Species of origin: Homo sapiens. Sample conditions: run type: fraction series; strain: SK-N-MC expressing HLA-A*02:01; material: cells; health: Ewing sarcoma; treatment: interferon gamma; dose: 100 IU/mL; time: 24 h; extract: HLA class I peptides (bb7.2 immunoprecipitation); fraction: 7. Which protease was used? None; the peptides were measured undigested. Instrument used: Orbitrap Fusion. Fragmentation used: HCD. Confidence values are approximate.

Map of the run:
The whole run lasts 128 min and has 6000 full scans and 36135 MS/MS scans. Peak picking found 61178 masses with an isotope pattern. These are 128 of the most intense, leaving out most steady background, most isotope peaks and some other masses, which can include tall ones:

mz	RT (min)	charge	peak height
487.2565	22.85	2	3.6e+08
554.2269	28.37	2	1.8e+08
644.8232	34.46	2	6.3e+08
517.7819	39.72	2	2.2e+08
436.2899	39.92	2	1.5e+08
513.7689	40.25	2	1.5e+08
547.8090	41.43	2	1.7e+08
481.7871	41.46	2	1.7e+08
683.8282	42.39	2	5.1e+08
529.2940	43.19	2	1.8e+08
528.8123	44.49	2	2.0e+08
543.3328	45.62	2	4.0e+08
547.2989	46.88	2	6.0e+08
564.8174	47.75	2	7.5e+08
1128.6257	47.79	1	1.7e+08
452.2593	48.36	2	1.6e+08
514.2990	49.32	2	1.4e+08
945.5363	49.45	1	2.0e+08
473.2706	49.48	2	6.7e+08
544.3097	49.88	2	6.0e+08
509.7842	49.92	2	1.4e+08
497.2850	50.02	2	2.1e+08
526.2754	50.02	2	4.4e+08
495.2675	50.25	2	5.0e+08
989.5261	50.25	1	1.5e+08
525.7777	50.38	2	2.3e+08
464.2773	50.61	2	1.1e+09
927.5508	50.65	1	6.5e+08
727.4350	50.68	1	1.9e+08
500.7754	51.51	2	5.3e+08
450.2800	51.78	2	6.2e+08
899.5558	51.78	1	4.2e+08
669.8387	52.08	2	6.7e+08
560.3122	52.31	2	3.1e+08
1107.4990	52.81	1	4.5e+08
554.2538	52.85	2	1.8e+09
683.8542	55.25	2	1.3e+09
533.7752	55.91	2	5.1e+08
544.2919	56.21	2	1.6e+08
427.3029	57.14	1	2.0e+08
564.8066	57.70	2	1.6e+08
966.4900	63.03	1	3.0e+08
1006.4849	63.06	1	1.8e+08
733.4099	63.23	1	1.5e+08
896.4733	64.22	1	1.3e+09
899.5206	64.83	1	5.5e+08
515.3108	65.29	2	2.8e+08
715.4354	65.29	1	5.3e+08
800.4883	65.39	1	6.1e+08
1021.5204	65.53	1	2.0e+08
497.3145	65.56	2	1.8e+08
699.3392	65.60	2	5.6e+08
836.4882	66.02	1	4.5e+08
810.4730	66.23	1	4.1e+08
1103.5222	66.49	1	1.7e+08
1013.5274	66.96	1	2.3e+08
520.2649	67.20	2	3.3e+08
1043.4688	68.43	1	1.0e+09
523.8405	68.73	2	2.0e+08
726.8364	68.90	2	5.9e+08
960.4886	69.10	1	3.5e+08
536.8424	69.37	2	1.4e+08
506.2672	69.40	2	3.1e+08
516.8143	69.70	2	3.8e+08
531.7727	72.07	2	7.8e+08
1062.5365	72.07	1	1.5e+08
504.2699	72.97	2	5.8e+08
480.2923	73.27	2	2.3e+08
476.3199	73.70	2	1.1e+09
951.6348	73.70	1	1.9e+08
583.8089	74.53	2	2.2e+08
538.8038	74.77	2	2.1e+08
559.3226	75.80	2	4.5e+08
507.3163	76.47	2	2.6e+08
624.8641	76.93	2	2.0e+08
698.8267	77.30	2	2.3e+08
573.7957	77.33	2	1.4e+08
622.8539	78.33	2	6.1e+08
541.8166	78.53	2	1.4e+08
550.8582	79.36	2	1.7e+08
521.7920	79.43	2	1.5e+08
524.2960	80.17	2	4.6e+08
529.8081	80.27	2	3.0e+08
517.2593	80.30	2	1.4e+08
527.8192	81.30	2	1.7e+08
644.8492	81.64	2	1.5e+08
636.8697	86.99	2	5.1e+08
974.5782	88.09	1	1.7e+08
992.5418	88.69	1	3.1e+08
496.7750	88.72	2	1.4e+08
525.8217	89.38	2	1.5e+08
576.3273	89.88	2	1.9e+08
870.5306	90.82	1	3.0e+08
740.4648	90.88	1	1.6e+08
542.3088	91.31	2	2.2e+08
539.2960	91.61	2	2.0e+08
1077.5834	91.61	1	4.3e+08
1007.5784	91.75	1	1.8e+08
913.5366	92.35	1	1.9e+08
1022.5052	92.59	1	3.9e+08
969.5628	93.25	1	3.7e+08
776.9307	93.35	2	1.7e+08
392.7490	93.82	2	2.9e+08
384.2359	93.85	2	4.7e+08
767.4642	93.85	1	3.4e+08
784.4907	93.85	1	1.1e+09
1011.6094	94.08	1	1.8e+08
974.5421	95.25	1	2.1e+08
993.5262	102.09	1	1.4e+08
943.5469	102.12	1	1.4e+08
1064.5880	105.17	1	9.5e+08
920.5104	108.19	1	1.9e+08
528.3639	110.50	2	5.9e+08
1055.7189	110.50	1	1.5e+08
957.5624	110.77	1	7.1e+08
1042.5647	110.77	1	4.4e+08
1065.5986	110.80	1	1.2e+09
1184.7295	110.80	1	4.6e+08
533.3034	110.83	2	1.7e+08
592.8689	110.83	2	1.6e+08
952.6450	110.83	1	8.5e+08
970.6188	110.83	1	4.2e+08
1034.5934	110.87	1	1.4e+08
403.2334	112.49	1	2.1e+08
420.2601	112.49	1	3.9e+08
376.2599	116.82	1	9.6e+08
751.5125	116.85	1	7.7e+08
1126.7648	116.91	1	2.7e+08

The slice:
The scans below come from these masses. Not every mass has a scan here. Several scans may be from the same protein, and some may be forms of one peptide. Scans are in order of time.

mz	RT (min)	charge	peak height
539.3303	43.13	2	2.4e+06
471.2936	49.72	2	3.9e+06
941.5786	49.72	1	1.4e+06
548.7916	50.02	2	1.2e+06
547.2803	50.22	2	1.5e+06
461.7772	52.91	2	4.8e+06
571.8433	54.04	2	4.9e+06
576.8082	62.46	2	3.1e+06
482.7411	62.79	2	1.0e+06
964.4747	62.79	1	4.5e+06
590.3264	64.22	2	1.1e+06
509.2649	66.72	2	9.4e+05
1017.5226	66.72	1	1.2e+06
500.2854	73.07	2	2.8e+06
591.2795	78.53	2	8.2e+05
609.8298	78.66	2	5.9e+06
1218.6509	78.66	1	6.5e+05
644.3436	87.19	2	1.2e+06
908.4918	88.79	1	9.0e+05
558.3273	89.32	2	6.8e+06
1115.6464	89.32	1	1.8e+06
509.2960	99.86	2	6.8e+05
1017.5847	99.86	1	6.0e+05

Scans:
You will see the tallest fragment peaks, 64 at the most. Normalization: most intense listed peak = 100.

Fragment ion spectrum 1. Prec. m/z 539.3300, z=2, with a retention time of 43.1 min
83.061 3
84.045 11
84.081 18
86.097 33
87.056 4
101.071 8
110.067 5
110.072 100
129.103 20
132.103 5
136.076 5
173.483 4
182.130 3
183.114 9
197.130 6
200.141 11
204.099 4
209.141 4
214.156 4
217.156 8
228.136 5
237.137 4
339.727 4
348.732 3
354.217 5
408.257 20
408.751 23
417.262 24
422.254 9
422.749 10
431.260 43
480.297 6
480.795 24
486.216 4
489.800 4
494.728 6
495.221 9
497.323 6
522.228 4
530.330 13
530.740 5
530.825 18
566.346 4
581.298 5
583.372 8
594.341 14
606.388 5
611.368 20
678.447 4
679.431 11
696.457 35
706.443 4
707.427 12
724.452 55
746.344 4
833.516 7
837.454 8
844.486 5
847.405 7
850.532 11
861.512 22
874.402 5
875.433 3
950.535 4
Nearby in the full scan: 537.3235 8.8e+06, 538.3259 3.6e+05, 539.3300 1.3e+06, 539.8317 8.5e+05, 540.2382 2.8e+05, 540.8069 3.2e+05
Peak labels:
- y2+, 217.16
- y3+, 354.22
- y7+, 850.53
- b2+, 228.14
- b4+, 497.32
- b5+, 611.37
- b6+, 724.45
- b7+, 861.51
- b7++, 431.26
- b8++, 480.80
- b4-NH3+, 480.30
- b5-NH3+, 594.34
- b6-H2O+, 706.44
- b6-NH3+, 707.43
- b7-NH3+, 844.49
- b7-H2O++, 422.25
- b7-NH3++, 422.75
- a1+, 101.07
- a2+, 200.14
- a5+, 583.37
- a6+, 696.46
- a7+, 833.52
- parent-H2O++, 530.33
- parent-NH3++, 530.83
- int. HV-CO, 209.14
- int. HV, 237.14
- imm(Q-NH3), 84.05
- imm(L/I), 86.10
- imm(N), 87.06
- imm(H), 110.07
Sequences that fit: {"QVIRNLHVV": "99%"}
Source protein: Cytoplasmic dynein 1 heavy chain 1 (DYNC1H1, Q14204)

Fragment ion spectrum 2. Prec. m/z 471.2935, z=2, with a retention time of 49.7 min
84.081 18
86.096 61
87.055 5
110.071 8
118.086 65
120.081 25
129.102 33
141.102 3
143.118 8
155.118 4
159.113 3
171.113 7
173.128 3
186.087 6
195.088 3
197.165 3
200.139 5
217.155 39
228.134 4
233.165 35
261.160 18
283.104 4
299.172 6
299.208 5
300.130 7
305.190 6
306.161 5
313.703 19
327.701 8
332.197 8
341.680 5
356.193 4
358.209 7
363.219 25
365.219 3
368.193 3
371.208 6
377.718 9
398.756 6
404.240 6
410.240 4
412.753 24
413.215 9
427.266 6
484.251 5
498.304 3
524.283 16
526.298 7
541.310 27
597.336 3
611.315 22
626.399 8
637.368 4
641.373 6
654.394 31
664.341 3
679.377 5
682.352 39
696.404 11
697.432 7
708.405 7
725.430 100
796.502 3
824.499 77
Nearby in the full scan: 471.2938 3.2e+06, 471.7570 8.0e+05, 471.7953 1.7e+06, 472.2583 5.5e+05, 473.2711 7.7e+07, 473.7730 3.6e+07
Peak labels:
- y1+, 118.09
- y2+, 217.16
- b3+, 299.21
- b4+, 427.27
- b5+, 541.31
- b6+, 654.39
- b6++, 327.70
- b7+, 725.43
- b7++, 363.22
- b8+, 824.50
- b8++, 412.75
- b4-NH3+, 410.24
- b5-NH3+, 524.28
- b6-NH3+, 637.37
- b7-NH3+, 708.41
- b8-NH3++, 404.24
- a6+, 626.40
- a7+, 697.43
- a8+, 796.50
- int. LG-CO, 143.12
- int. LG, 171.11
- int. GQ, 186.09
- int. NI-CO, 200.14
- int. NI, 228.13
- int. LGQ, 299.17
- int. GQN, 300.13
- int. QNI, 356.19
- int. LGQN, 413.22
- imm(K-NH3), 84.08
- imm(L/I), 86.10
- imm(N), 87.06
Sequences that fit: {"KLGQNIAVV": "99%"}
Source protein: Guanine nucleotide exchange factor subunit RIC1 (RIC1, Q4ADV7)

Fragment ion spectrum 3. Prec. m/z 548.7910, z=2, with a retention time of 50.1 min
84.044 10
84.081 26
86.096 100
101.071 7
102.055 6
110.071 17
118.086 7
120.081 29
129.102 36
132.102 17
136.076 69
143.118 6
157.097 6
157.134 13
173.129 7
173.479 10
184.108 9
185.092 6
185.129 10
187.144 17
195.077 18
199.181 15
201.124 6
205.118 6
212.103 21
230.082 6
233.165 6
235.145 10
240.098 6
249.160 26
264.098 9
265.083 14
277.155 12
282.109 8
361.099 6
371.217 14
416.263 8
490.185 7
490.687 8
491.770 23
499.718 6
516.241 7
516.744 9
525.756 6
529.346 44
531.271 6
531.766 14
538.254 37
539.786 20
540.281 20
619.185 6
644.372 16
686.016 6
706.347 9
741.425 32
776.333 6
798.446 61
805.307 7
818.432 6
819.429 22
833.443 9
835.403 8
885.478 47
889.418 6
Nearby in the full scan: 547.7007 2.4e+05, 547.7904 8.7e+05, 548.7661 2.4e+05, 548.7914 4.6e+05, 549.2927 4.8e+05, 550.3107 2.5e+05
Peak labels:
- y1+, 132.10
- y5+, 529.35
- y6+, 644.37
- y7+, 741.43
- y7++, 371.22
- y8+, 798.45
- y9+, 885.48
- y10++, 491.77
- b2+, 212.10
- b2-NH3+, 195.08
- b3-NH3+, 282.11
- a2+, 184.11
- parent-H2O++, 539.79
- parent-NH3++, 540.28
- int. PS-CO, 157.10
- int. PS, 185.09
- imm(L/I), 86.10
Sequences that fit: {"NPSGPDARGLL": "99%"}
Source protein: Phosphoethanolamine/phosphocholine phosphatase (PHOSPHO1, Q8TCT1)

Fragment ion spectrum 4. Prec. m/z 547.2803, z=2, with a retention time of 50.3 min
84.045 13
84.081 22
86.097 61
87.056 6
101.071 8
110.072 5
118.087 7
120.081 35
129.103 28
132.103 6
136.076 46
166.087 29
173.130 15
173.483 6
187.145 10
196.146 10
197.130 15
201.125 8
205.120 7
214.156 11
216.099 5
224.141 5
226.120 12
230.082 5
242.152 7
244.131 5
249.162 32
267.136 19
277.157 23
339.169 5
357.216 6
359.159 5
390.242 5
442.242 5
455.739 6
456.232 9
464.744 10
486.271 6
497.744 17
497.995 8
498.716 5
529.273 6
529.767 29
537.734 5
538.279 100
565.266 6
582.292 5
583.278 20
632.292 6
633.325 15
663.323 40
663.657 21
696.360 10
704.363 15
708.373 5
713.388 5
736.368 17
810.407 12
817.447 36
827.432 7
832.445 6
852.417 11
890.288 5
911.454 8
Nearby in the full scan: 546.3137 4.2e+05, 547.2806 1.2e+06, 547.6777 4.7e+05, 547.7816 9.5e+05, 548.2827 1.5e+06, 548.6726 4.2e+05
Peak labels:
- y1+, 166.09
- y2+, 267.14
- y7+, 852.42
- b2+, 242.15
- b6+, 713.39
- b7+, 827.43
- b8++, 464.74
- b2-H2O+, 224.14
- b3-H2O+, 339.17
- b5-H2O+, 582.29
- b5-NH3+, 583.28
- b6-NH3+, 696.36
- b7-NH3+, 810.41
- b8-NH3+, 911.45
- b8-H2O++, 455.74
- b8-NH3++, 456.23
- a1+, 101.07
- a2+, 214.16
- parent-H2O++, 538.28
- int. NT, 216.10
- int. DK, 244.13
- int. LDK, 357.22
- int. DKD, 359.16
- imm(Q-NH3), 84.05
- imm(K-NH3), 84.08
- imm(L/I), 86.10
- imm(N), 87.06
- imm(F), 120.08
Sequences that fit: {"QLDKDINTF": "95%"}
Source protein: Nucleolar protein 56 (NOP56, O00567)

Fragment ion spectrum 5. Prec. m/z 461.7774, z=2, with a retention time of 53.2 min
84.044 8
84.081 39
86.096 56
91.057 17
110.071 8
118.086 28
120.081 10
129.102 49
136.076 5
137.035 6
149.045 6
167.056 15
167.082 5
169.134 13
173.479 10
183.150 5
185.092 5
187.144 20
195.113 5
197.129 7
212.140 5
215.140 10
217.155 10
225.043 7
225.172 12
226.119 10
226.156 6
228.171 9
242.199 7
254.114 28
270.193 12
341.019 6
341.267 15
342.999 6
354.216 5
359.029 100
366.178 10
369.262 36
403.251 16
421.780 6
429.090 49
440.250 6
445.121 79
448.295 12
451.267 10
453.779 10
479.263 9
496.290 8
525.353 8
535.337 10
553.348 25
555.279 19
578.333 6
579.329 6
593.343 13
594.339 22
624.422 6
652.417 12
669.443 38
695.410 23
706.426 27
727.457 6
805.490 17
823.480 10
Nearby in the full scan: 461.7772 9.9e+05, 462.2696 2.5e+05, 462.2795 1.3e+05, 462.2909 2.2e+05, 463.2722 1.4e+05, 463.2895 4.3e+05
Peak labels: no assignments
Sequences that fit: none found

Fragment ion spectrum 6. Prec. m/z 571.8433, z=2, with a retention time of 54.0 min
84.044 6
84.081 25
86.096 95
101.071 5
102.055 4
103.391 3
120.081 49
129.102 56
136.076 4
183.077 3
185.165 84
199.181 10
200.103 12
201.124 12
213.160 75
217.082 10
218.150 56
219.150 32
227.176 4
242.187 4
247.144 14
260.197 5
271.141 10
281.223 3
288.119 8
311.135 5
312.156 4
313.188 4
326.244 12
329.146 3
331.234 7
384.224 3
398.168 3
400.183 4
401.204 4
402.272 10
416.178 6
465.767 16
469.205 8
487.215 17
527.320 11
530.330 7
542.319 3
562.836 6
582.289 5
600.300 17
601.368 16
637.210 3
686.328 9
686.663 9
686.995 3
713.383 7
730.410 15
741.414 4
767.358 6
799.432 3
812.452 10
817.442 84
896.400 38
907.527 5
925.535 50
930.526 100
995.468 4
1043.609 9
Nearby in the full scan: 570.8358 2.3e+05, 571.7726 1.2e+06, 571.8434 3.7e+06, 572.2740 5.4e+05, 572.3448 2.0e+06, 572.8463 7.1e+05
Peak labels:
- y2+, 218.15
- y3+, 331.23
- y4+, 402.27
- y5+, 530.33
- y6+, 601.37
- y7+, 730.41
- y8+, 817.44
- y9+, 930.53
- y9++, 465.77
- y10+, 1043.61
- b2+, 213.16
- b3+, 326.24
- b5+, 542.32
- b7+, 741.41
- b8+, 812.45
- b9+, 925.54
- b10++, 527.32
- y2-NH3+, 201.12
- y7-NH3+, 713.38
- y8-H2O+, 799.43
- b9-H2O+, 907.53
- a2+, 185.17
- parent-H2O++, 562.84
- int. LI-CO, 199.18
- int. AQ, 200.10
- int. SE, 217.08
- int. LI, 227.18
- int. IK, 242.19
- int. AQA, 271.14
- int. SEA, 288.12
- int. EAQ-H2O, 311.14
- int. QAI, 313.19
- int. EAQ, 329.15
- int. AQAI, 384.22
- int. EAQA, 400.18
- int. ISEA, 401.20
- int. SEAQ, 416.18
- imm(E-H2O), 84.04
- imm(K-NH3), 84.08
- imm(L/I), 86.10
- imm(Q), 101.07
- imm(E), 102.06
Sequences that fit: {"VLISEAQAIKA": "99%"}
Source protein: Cytoplasmic dynein 1 heavy chain 1 (DYNC1H1, Q14204)

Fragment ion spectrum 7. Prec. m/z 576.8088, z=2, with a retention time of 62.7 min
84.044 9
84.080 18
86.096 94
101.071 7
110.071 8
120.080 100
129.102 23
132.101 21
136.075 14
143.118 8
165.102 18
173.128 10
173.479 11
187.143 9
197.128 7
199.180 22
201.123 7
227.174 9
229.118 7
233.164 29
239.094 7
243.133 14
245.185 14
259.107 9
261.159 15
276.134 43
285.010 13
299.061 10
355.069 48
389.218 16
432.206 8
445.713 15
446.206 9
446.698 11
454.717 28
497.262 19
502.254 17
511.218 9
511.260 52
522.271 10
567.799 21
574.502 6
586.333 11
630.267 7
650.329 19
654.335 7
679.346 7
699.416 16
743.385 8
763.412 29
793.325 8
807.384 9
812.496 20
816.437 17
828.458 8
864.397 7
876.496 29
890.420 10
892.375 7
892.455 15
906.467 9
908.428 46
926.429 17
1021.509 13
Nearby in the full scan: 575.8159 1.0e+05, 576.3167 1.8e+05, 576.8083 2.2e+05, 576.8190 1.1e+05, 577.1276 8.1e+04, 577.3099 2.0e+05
Peak labels:
- y1+, 132.10
- y2+, 245.19
- y6+, 763.41
- y7+, 892.46
- b2+, 261.16
- b6+, 807.38
- b7+, 908.43
- b7++, 454.72
- b8+, 1021.51
- b8++, 511.26
- y2-H2O+, 227.17
- y6-CH4SO+, 699.42
- y7-CH4SO+, 828.46
- b6-CH4SO+, 743.39
- b7-H2O+, 890.42
- b7-H2O++, 445.71
- b7-NH3++, 446.21
- b8-H2O++, 502.25
- a2+, 233.16
- parent-H2O++, 567.80
- int. LE, 243.13
- imm(E-H2O), 84.04
- imm(L/I), 86.10
- imm(F), 120.08
Sequences that fit: {"FLERM[+15.9949]NTLL": "98%"}
Source protein: Cytoplasmic dynein 1 heavy chain 1 (DYNC1H1, Q14204)

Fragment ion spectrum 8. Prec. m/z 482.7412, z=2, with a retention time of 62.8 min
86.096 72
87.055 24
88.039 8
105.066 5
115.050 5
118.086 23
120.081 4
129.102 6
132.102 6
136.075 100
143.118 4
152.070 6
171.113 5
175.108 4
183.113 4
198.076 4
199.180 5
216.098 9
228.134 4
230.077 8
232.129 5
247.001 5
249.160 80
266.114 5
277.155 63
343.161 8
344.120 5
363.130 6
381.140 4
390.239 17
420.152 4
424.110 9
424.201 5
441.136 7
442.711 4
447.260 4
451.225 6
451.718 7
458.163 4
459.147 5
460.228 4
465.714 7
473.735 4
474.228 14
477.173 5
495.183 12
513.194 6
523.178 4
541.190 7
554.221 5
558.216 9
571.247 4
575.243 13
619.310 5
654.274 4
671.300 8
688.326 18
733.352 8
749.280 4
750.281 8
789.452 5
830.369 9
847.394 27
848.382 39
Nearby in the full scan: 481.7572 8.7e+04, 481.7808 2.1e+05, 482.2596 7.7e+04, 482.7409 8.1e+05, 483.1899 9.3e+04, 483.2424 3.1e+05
Peak labels:
- y1+, 118.09
- y2+, 232.13
- y6+, 575.24
- y7+, 688.33
- b2+, 277.16
- b3+, 390.24
- b4+, 447.26
- b6+, 619.31
- b7+, 733.35
- b8+, 847.39
- y6-NH3+, 558.22
- y7-NH3+, 671.30
- b8-NH3+, 830.37
- a2+, 249.16
- parent-H2O++, 473.74
- parent-NH3++, 474.23
- int. GG, 115.05
- int. IG-CO, 143.12
- int. IG, 171.11
- int. IGG, 228.13
- int. DN, 230.08
- int. IGGD, 343.16
- int. DNN, 344.12
- imm(L/I), 86.10
- imm(N), 87.06
- imm(D), 88.04
- imm(Y), 136.08
Sequences that fit: {"YLIGGDNNV": "99%"}
Source protein: Kelch-like protein 22 (KLHL22, Q53GT1)

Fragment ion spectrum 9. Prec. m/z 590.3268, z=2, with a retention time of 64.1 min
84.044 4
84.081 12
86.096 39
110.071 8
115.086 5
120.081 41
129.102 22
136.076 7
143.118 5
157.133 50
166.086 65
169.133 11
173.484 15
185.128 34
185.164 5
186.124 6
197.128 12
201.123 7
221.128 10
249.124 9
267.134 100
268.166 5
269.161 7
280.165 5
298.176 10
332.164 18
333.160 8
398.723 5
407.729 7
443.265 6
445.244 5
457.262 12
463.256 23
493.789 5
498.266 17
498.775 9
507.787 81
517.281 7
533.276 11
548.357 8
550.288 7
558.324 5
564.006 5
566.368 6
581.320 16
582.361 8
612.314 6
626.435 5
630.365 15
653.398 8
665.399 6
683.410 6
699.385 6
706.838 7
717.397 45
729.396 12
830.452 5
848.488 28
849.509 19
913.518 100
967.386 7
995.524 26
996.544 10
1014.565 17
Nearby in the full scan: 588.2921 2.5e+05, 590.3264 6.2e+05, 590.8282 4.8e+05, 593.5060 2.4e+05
Peak labels:
- y1+, 166.09
- y2+, 267.13
- y4+, 463.26
- y5+, 550.29
- y8+, 848.49
- y9+, 995.52
- y9++, 498.27
- b2+, 185.13
- b3+, 332.16
- b5+, 517.28
- b6+, 630.37
- b7+, 717.40
- b8++, 407.73
- b9+, 913.52
- b9++, 457.26
- b10+, 1014.57
- b10++, 507.79
- y2-H2O+, 249.12
- y4-H2O+, 445.24
- b3-CH4SO+, 268.17
- b6-CH4SO+, 566.37
- b7-CH4SO+, 653.40
- b7-H2O+, 699.39
- b8-H2O++, 398.72
- a2+, 157.13
- parent-CH4SO++, 558.32
- parent-H2O++, 581.32
- int. PV-CO, 169.13
- int. GK, 186.12
- int. PV, 197.13
- int. IS, 201.12
- int. ISP-H2O, 280.17
- int. ISP, 298.18
- int. M[+15.9949]GK, 333.16
- imm(K-NH3), 84.08
- imm(L/I), 86.10
- imm(F), 120.08
Sequences that fit: {"ALM[+15.9949]GKISPVTF": "99%"}
Source protein: Solute carrier family 35 member E2B (SLC35E2B, P0CK96)

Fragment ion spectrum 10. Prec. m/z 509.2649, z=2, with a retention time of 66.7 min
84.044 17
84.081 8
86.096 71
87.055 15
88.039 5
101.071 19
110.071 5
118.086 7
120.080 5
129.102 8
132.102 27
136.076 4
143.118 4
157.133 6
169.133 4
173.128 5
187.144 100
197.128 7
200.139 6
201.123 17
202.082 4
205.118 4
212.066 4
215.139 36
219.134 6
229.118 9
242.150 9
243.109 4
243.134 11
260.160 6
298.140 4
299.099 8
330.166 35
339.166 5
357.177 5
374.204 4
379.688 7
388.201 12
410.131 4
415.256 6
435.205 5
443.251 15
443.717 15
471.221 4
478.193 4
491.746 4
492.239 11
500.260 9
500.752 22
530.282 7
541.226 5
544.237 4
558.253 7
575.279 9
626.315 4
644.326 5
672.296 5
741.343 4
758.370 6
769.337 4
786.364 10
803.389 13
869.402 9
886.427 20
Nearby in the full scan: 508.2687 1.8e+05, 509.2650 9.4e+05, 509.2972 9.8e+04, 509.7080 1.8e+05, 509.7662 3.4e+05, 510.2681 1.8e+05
Peak labels:
- y1+, 132.10
- y2+, 260.16
- y3+, 374.20
- y5+, 575.28
- y7+, 803.39
- b2+, 215.14
- b3+, 330.17
- b4+, 443.25
- b5+, 530.28
- b6+, 644.33
- b7+, 758.37
- b8+, 886.43
- y2-H2O+, 242.15
- y2-NH3+, 243.13
- y3-NH3+, 357.18
- y4-NH3+, 471.22
- y5-NH3+, 558.25
- y7-NH3+, 786.36
- b2-H2O+, 197.13
- b6-H2O+, 626.32
- b7-NH3+, 741.34
- b8-NH3+, 869.40
- a2+, 187.14
- a4+, 415.26
- parent-H2O++, 500.26
- parent-NH3++, 500.75
- int. LS-CO, 173.13
- int. LS, 201.12
- int. SN, 202.08
- int. LD, 229.12
- int. NQ, 243.11
- imm(Q-NH3), 84.04
- imm(L/I), 86.10
- imm(N), 87.06
- imm(D), 88.04
- imm(Q), 101.07
Sequences that fit: {"TLDLSNNQL": "99%"}
Source protein: Leucine-rich repeat-containing protein 47 (LRRC47, Q8N1G4)

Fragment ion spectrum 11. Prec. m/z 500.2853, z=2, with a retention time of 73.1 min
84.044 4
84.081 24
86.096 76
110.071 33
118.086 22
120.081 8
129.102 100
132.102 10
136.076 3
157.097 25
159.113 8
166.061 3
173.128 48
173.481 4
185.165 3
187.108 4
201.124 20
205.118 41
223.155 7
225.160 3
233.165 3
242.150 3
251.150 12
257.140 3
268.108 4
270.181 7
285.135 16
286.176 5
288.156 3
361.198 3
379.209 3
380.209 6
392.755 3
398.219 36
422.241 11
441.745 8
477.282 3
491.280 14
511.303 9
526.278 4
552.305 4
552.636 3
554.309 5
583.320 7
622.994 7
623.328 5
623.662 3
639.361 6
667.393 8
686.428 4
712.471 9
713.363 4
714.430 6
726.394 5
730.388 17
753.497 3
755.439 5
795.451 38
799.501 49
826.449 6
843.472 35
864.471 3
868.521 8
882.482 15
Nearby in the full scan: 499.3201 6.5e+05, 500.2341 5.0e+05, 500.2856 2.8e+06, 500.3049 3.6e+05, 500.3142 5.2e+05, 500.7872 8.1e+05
Peak labels:
- y1+, 118.09
- y2+, 205.12
- y5+, 583.32
- y6+, 730.39
- y7+, 843.47
- y7++, 422.24
- b2+, 157.10
- b3+, 270.18
- b5+, 554.31
- b6+, 667.39
- b7+, 795.45
- b8+, 882.48
- b8++, 441.75
- y2-H2O+, 187.11
- y6-NH3+, 713.36
- y7-NH3+, 826.45
- b8-H2O+, 864.47
- a2+, 129.10
- parent-H2O++, 491.28
- int. HL-CO, 223.16
- int. LQ, 242.15
- int. HL, 251.15
- int. FH-CO, 257.14
- int. FH, 285.14
- int. HLQ, 379.21
- int. LFH, 398.22
- int. LFHL, 511.30
- int. FHLQ, 526.28
- imm(Q-NH3), 84.04
- imm(L/I), 86.10
- imm(H), 110.07
- imm(F), 120.08
Sequences that fit: {"GVLFHLQSV": "99%"}
Source protein: Solute carrier family 35 member E2B (SLC35E2B, P0CK96)
Probable co-eluting peptide: SISPRLTLL (2+, m/z 500.31): y1+ 132.10, b2+ 201.12, b3+ 288.16, y6+ 712.47, b7+ 755.44, y7+ 799.50, b8+ 868.52

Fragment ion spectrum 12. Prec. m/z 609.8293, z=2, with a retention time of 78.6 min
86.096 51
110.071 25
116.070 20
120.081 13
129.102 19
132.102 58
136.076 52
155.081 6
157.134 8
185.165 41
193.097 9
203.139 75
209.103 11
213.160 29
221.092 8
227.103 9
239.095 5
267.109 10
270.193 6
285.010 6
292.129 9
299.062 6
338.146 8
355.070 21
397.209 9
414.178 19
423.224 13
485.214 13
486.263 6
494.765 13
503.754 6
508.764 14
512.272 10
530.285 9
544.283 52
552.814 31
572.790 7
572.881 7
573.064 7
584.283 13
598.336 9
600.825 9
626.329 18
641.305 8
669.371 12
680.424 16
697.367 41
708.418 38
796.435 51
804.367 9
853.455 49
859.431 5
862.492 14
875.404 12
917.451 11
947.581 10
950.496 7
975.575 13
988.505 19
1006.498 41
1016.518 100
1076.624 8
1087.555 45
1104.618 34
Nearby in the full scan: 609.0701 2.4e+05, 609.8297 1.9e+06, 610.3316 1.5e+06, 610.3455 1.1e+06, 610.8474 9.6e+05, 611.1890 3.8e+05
Peak labels:
- y1+, 132.10
- y2+, 203.14
- y4+, 423.22
- y8+, 859.43
- y9+, 1006.50
- y9++, 503.75
- b2+, 213.16
- b5+, 626.33
- b6+, 697.37
- b7+, 796.44
- b8+, 853.46
- b9+, 1016.52
- b9++, 508.76
- b10+, 1087.56
- b10++, 544.28
- a2+, 185.17
- a5+, 598.34
- a6+, 669.37
- parent-H2O++, 600.83
- int. GY-CO, 193.10
- int. HA, 209.10
- int. GY, 221.09
- int. EH, 267.11
- int. GYA, 292.13
- int. EHA, 338.15
- int. FEH, 414.18
- int. FEHA, 485.21
- imm(L/I), 86.10
- imm(H), 110.07
- imm(F), 120.08
- imm(Y), 136.08
Sequences that fit: {"VLFEHAVGYAL": "99%"}
Source protein: Nucleolar protein 56 (NOP56, O00567)

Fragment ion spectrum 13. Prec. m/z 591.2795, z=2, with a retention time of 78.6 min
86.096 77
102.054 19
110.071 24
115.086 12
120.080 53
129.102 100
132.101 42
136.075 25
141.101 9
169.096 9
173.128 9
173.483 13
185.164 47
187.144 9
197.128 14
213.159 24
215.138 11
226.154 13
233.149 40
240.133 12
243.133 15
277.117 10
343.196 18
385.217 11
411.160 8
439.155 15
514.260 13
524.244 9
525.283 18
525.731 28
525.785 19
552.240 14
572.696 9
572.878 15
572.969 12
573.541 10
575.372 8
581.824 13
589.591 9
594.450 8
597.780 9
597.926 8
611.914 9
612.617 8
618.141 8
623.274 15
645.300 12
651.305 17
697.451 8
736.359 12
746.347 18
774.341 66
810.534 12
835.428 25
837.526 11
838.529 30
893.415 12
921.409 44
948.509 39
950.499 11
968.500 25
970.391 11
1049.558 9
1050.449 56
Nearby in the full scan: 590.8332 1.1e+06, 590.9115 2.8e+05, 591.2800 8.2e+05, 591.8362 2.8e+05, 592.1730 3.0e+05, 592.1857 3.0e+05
Peak labels:
- y1+, 132.10
- b3+, 385.22
- b4+, 514.26
- b5+, 645.30
- b6+, 774.34
- b7+, 921.41
- b8+, 1050.45
- b8++, 525.73
- y2-H2O+, 243.13
- a6+, 746.35
- a7+, 893.42
- imm(L/I), 86.10
- imm(E), 102.05
- imm(F), 120.08
Sequences that fit: {"RIDEMEFEI": "99%"}
Source protein: Kinesin-like protein KIF27 (KIF27, Q86VH2)

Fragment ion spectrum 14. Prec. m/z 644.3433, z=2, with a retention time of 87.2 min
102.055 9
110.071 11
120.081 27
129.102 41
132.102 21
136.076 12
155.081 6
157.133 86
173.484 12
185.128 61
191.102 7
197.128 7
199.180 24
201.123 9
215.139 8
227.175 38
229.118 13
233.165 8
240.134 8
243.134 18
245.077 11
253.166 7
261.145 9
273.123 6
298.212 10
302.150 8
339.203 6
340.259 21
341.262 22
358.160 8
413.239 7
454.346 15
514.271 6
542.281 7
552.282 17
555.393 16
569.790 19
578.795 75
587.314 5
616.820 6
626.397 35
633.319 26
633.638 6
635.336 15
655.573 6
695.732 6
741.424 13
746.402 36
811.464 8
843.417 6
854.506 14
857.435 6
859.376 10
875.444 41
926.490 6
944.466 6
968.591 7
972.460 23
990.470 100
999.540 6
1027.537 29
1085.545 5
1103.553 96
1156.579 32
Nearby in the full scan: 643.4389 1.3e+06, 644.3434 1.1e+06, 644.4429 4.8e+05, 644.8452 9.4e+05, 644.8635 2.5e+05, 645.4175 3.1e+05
Peak labels:
- y1+, 132.10
- y2+, 261.15
- y5+, 633.32
- y6+, 746.40
- y7+, 875.44
- y8+, 990.47
- y9+, 1103.55
- y9++, 552.28
- b2+, 185.13
- b3+, 298.21
- b4+, 413.24
- b5+, 542.28
- b7+, 811.46
- b8+, 926.49
- b9+, 1027.54
- b9++, 514.27
- b10+, 1156.58
- b10++, 578.80
- y2-H2O+, 243.13
- y7-H2O+, 857.44
- y8-H2O+, 972.46
- y9-H2O+, 1085.55
- b10-H2O++, 569.79
- a2+, 157.13
- a9+, 999.54
- parent-H2O++, 635.34
- int. LL-CO, 199.18
- int. LD-CO, 201.12
- int. LL, 227.18
- int. LD, 229.12
- int. DE, 245.08
- int. LDE, 358.16
- imm(E), 102.06
Sequences that fit: {"ALLDELRDTEL": "99%"}
Source protein: Protein Jumonji (JARID2, Q92833)

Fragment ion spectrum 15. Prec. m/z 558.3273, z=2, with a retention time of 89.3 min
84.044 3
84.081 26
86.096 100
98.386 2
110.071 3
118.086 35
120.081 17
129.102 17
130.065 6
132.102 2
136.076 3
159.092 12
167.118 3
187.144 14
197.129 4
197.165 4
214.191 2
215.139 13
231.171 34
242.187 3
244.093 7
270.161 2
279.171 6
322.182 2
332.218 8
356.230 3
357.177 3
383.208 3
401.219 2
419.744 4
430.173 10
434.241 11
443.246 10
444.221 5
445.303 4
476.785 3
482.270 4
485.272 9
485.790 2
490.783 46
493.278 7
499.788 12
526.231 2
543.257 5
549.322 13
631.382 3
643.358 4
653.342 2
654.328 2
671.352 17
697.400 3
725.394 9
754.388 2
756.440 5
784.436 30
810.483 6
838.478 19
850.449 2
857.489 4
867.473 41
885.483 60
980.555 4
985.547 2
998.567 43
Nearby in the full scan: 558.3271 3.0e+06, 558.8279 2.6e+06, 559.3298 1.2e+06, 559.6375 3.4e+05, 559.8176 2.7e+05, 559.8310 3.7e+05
Peak labels:
- y1+, 118.09
- y2+, 231.17
- y3+, 332.22
- y4+, 445.30
- y5+, 631.38
- b2+, 242.19
- b3+, 356.23
- b4+, 485.27
- b5+, 671.35
- b6+, 784.44
- b7+, 885.48
- b7++, 443.25
- b8+, 998.57
- b8++, 499.79
- b5-H2O+, 653.34
- b5-NH3+, 654.33
- b7-H2O+, 867.47
- b7-H2O++, 434.24
- b8-H2O+, 980.56
- b8-H2O++, 490.78
- a2+, 214.19
- a5+, 643.36
- a6+, 756.44
- a7+, 857.49
- parent-H2O++, 549.32
- int. LT-CO, 187.14
- int. LT-H2O, 197.13
- int. LT, 215.14
- int. NE, 244.09
- int. INE, 357.18
- int. WLT-H2O, 383.21
- int. WLT, 401.22
- int. NEW, 430.17
- int. INEW, 543.26
- imm(E-H2O), 84.04
- imm(K-NH3), 84.08
- imm(L/I), 86.10
- imm(W), 159.09
Sequences that fit: {"KINEWLTLV": "99%"}
Source protein: Cytoplasmic dynein 1 heavy chain 1 (DYNC1H1, Q14204)

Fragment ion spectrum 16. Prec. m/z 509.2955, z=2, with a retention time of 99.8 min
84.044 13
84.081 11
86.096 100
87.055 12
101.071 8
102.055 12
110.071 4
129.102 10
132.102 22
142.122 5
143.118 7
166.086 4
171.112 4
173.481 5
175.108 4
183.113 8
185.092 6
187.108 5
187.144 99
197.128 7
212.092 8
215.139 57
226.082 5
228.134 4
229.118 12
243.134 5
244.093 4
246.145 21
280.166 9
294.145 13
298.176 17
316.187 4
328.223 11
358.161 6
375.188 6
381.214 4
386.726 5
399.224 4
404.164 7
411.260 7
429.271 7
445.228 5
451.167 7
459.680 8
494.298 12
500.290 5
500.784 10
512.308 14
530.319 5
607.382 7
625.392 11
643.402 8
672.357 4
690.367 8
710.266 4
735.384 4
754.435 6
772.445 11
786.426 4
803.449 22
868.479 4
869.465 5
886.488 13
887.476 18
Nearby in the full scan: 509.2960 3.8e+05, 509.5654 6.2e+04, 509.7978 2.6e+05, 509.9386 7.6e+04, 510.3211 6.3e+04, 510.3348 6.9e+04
Peak labels:
- y1+, 132.10
- y2+, 246.15
- y3+, 375.19
- y6+, 690.37
- y7+, 803.45
- b2+, 215.14
- b3+, 328.22
- b4+, 429.27
- b5+, 530.32
- b6+, 643.40
- b7+, 772.45
- b8+, 886.49
- y2-H2O+, 228.13
- y2-NH3+, 229.12
- y3-NH3+, 358.16
- y6-H2O+, 672.36
- y7-NH3+, 786.43
- b2-H2O+, 197.13
- b4-H2O+, 411.26
- b5-H2O+, 512.31
- b6-H2O+, 625.39
- b7-H2O+, 754.44
- b8-H2O+, 868.48
- b8-NH3+, 869.47
- a2+, 187.14
- parent-H2O++, 500.29
- parent-NH3++, 500.78
- int. EN-H2O, 226.08
- int. LE, 243.13
- int. EN, 244.09
- int. ITT-H2O, 298.18
- int. ITT, 316.19
- int. TTLE, 445.23
- imm(E-H2O), 84.04
- imm(L/I), 86.10
- imm(N), 87.06
- imm(E), 102.06
Sequences that fit: {"TIITTLENL": "99%"}
Source protein: Cytoplasmic dynein 1 heavy chain 1 (DYNC1H1, Q14204)

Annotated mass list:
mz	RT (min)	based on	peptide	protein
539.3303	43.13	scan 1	QVIRNLHVV	DYNC1H1
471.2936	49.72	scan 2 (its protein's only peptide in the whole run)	KLGQNIAVV	RIC1 (rests on one peptide)
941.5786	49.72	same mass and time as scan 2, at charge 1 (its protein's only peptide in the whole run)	KLGQNIAVV	RIC1 (rests on one peptide)
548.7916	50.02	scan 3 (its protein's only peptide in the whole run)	NPSGPDARGLL	PHOSPHO1 (rests on one peptide)
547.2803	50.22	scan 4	QLDKDINTF	NOP56
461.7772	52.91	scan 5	unlabelled	-
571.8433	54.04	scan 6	VLISEAQAIKA	DYNC1H1
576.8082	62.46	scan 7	FLERM[+15.9949]NTLL	DYNC1H1
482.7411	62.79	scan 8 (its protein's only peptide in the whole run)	YLIGGDNNV	KLHL22 (rests on one peptide)
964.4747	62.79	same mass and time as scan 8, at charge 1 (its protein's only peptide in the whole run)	YLIGGDNNV	KLHL22 (rests on one peptide)
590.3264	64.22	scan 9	ALM[+15.9949]GKISPVTF	SLC35E2B
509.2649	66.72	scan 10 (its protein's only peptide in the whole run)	TLDLSNNQL	LRRC47 (rests on one peptide)
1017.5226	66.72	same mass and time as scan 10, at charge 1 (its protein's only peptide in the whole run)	TLDLSNNQL	LRRC47 (rests on one peptide)
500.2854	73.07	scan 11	GVLFHLQSV	SLC35E2B
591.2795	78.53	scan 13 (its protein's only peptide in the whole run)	RIDEMEFEI	KIF27 (rests on one peptide)
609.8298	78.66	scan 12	VLFEHAVGYAL	NOP56
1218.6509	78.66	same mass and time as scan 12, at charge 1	VLFEHAVGYAL	NOP56
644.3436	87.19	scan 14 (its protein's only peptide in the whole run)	ALLDELRDTEL	JARID2 (rests on one peptide)
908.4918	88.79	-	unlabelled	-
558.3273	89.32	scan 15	KINEWLTLV	DYNC1H1
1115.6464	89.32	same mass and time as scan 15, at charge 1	KINEWLTLV	DYNC1H1
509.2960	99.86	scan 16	TIITTLENL	DYNC1H1
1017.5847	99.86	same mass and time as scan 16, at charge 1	TIITTLENL	DYNC1H1

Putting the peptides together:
- Scans 1, 6, 7, 15 and 16: 5 peptides of Cytoplasmic dynein 1 heavy chain 1 (DYNC1H1, Q14204). These scans cover residues 1697-1705, 3004-3012, 3057-3065, 3453-3463 and 3765-3773 of its 4646 residues.
- Scans 4 and 12: 2 peptides of Nucleolar protein 56 (NOP56, O00567). These scans cover residues 6-16 and 177-185 of its 594 residues.
- Scans 9 and 11: 2 peptides of Solute carrier family 35 member E2B (SLC35E2B, P0CK96). These scans cover residues 304-312 and 316-326 of its 405 residues.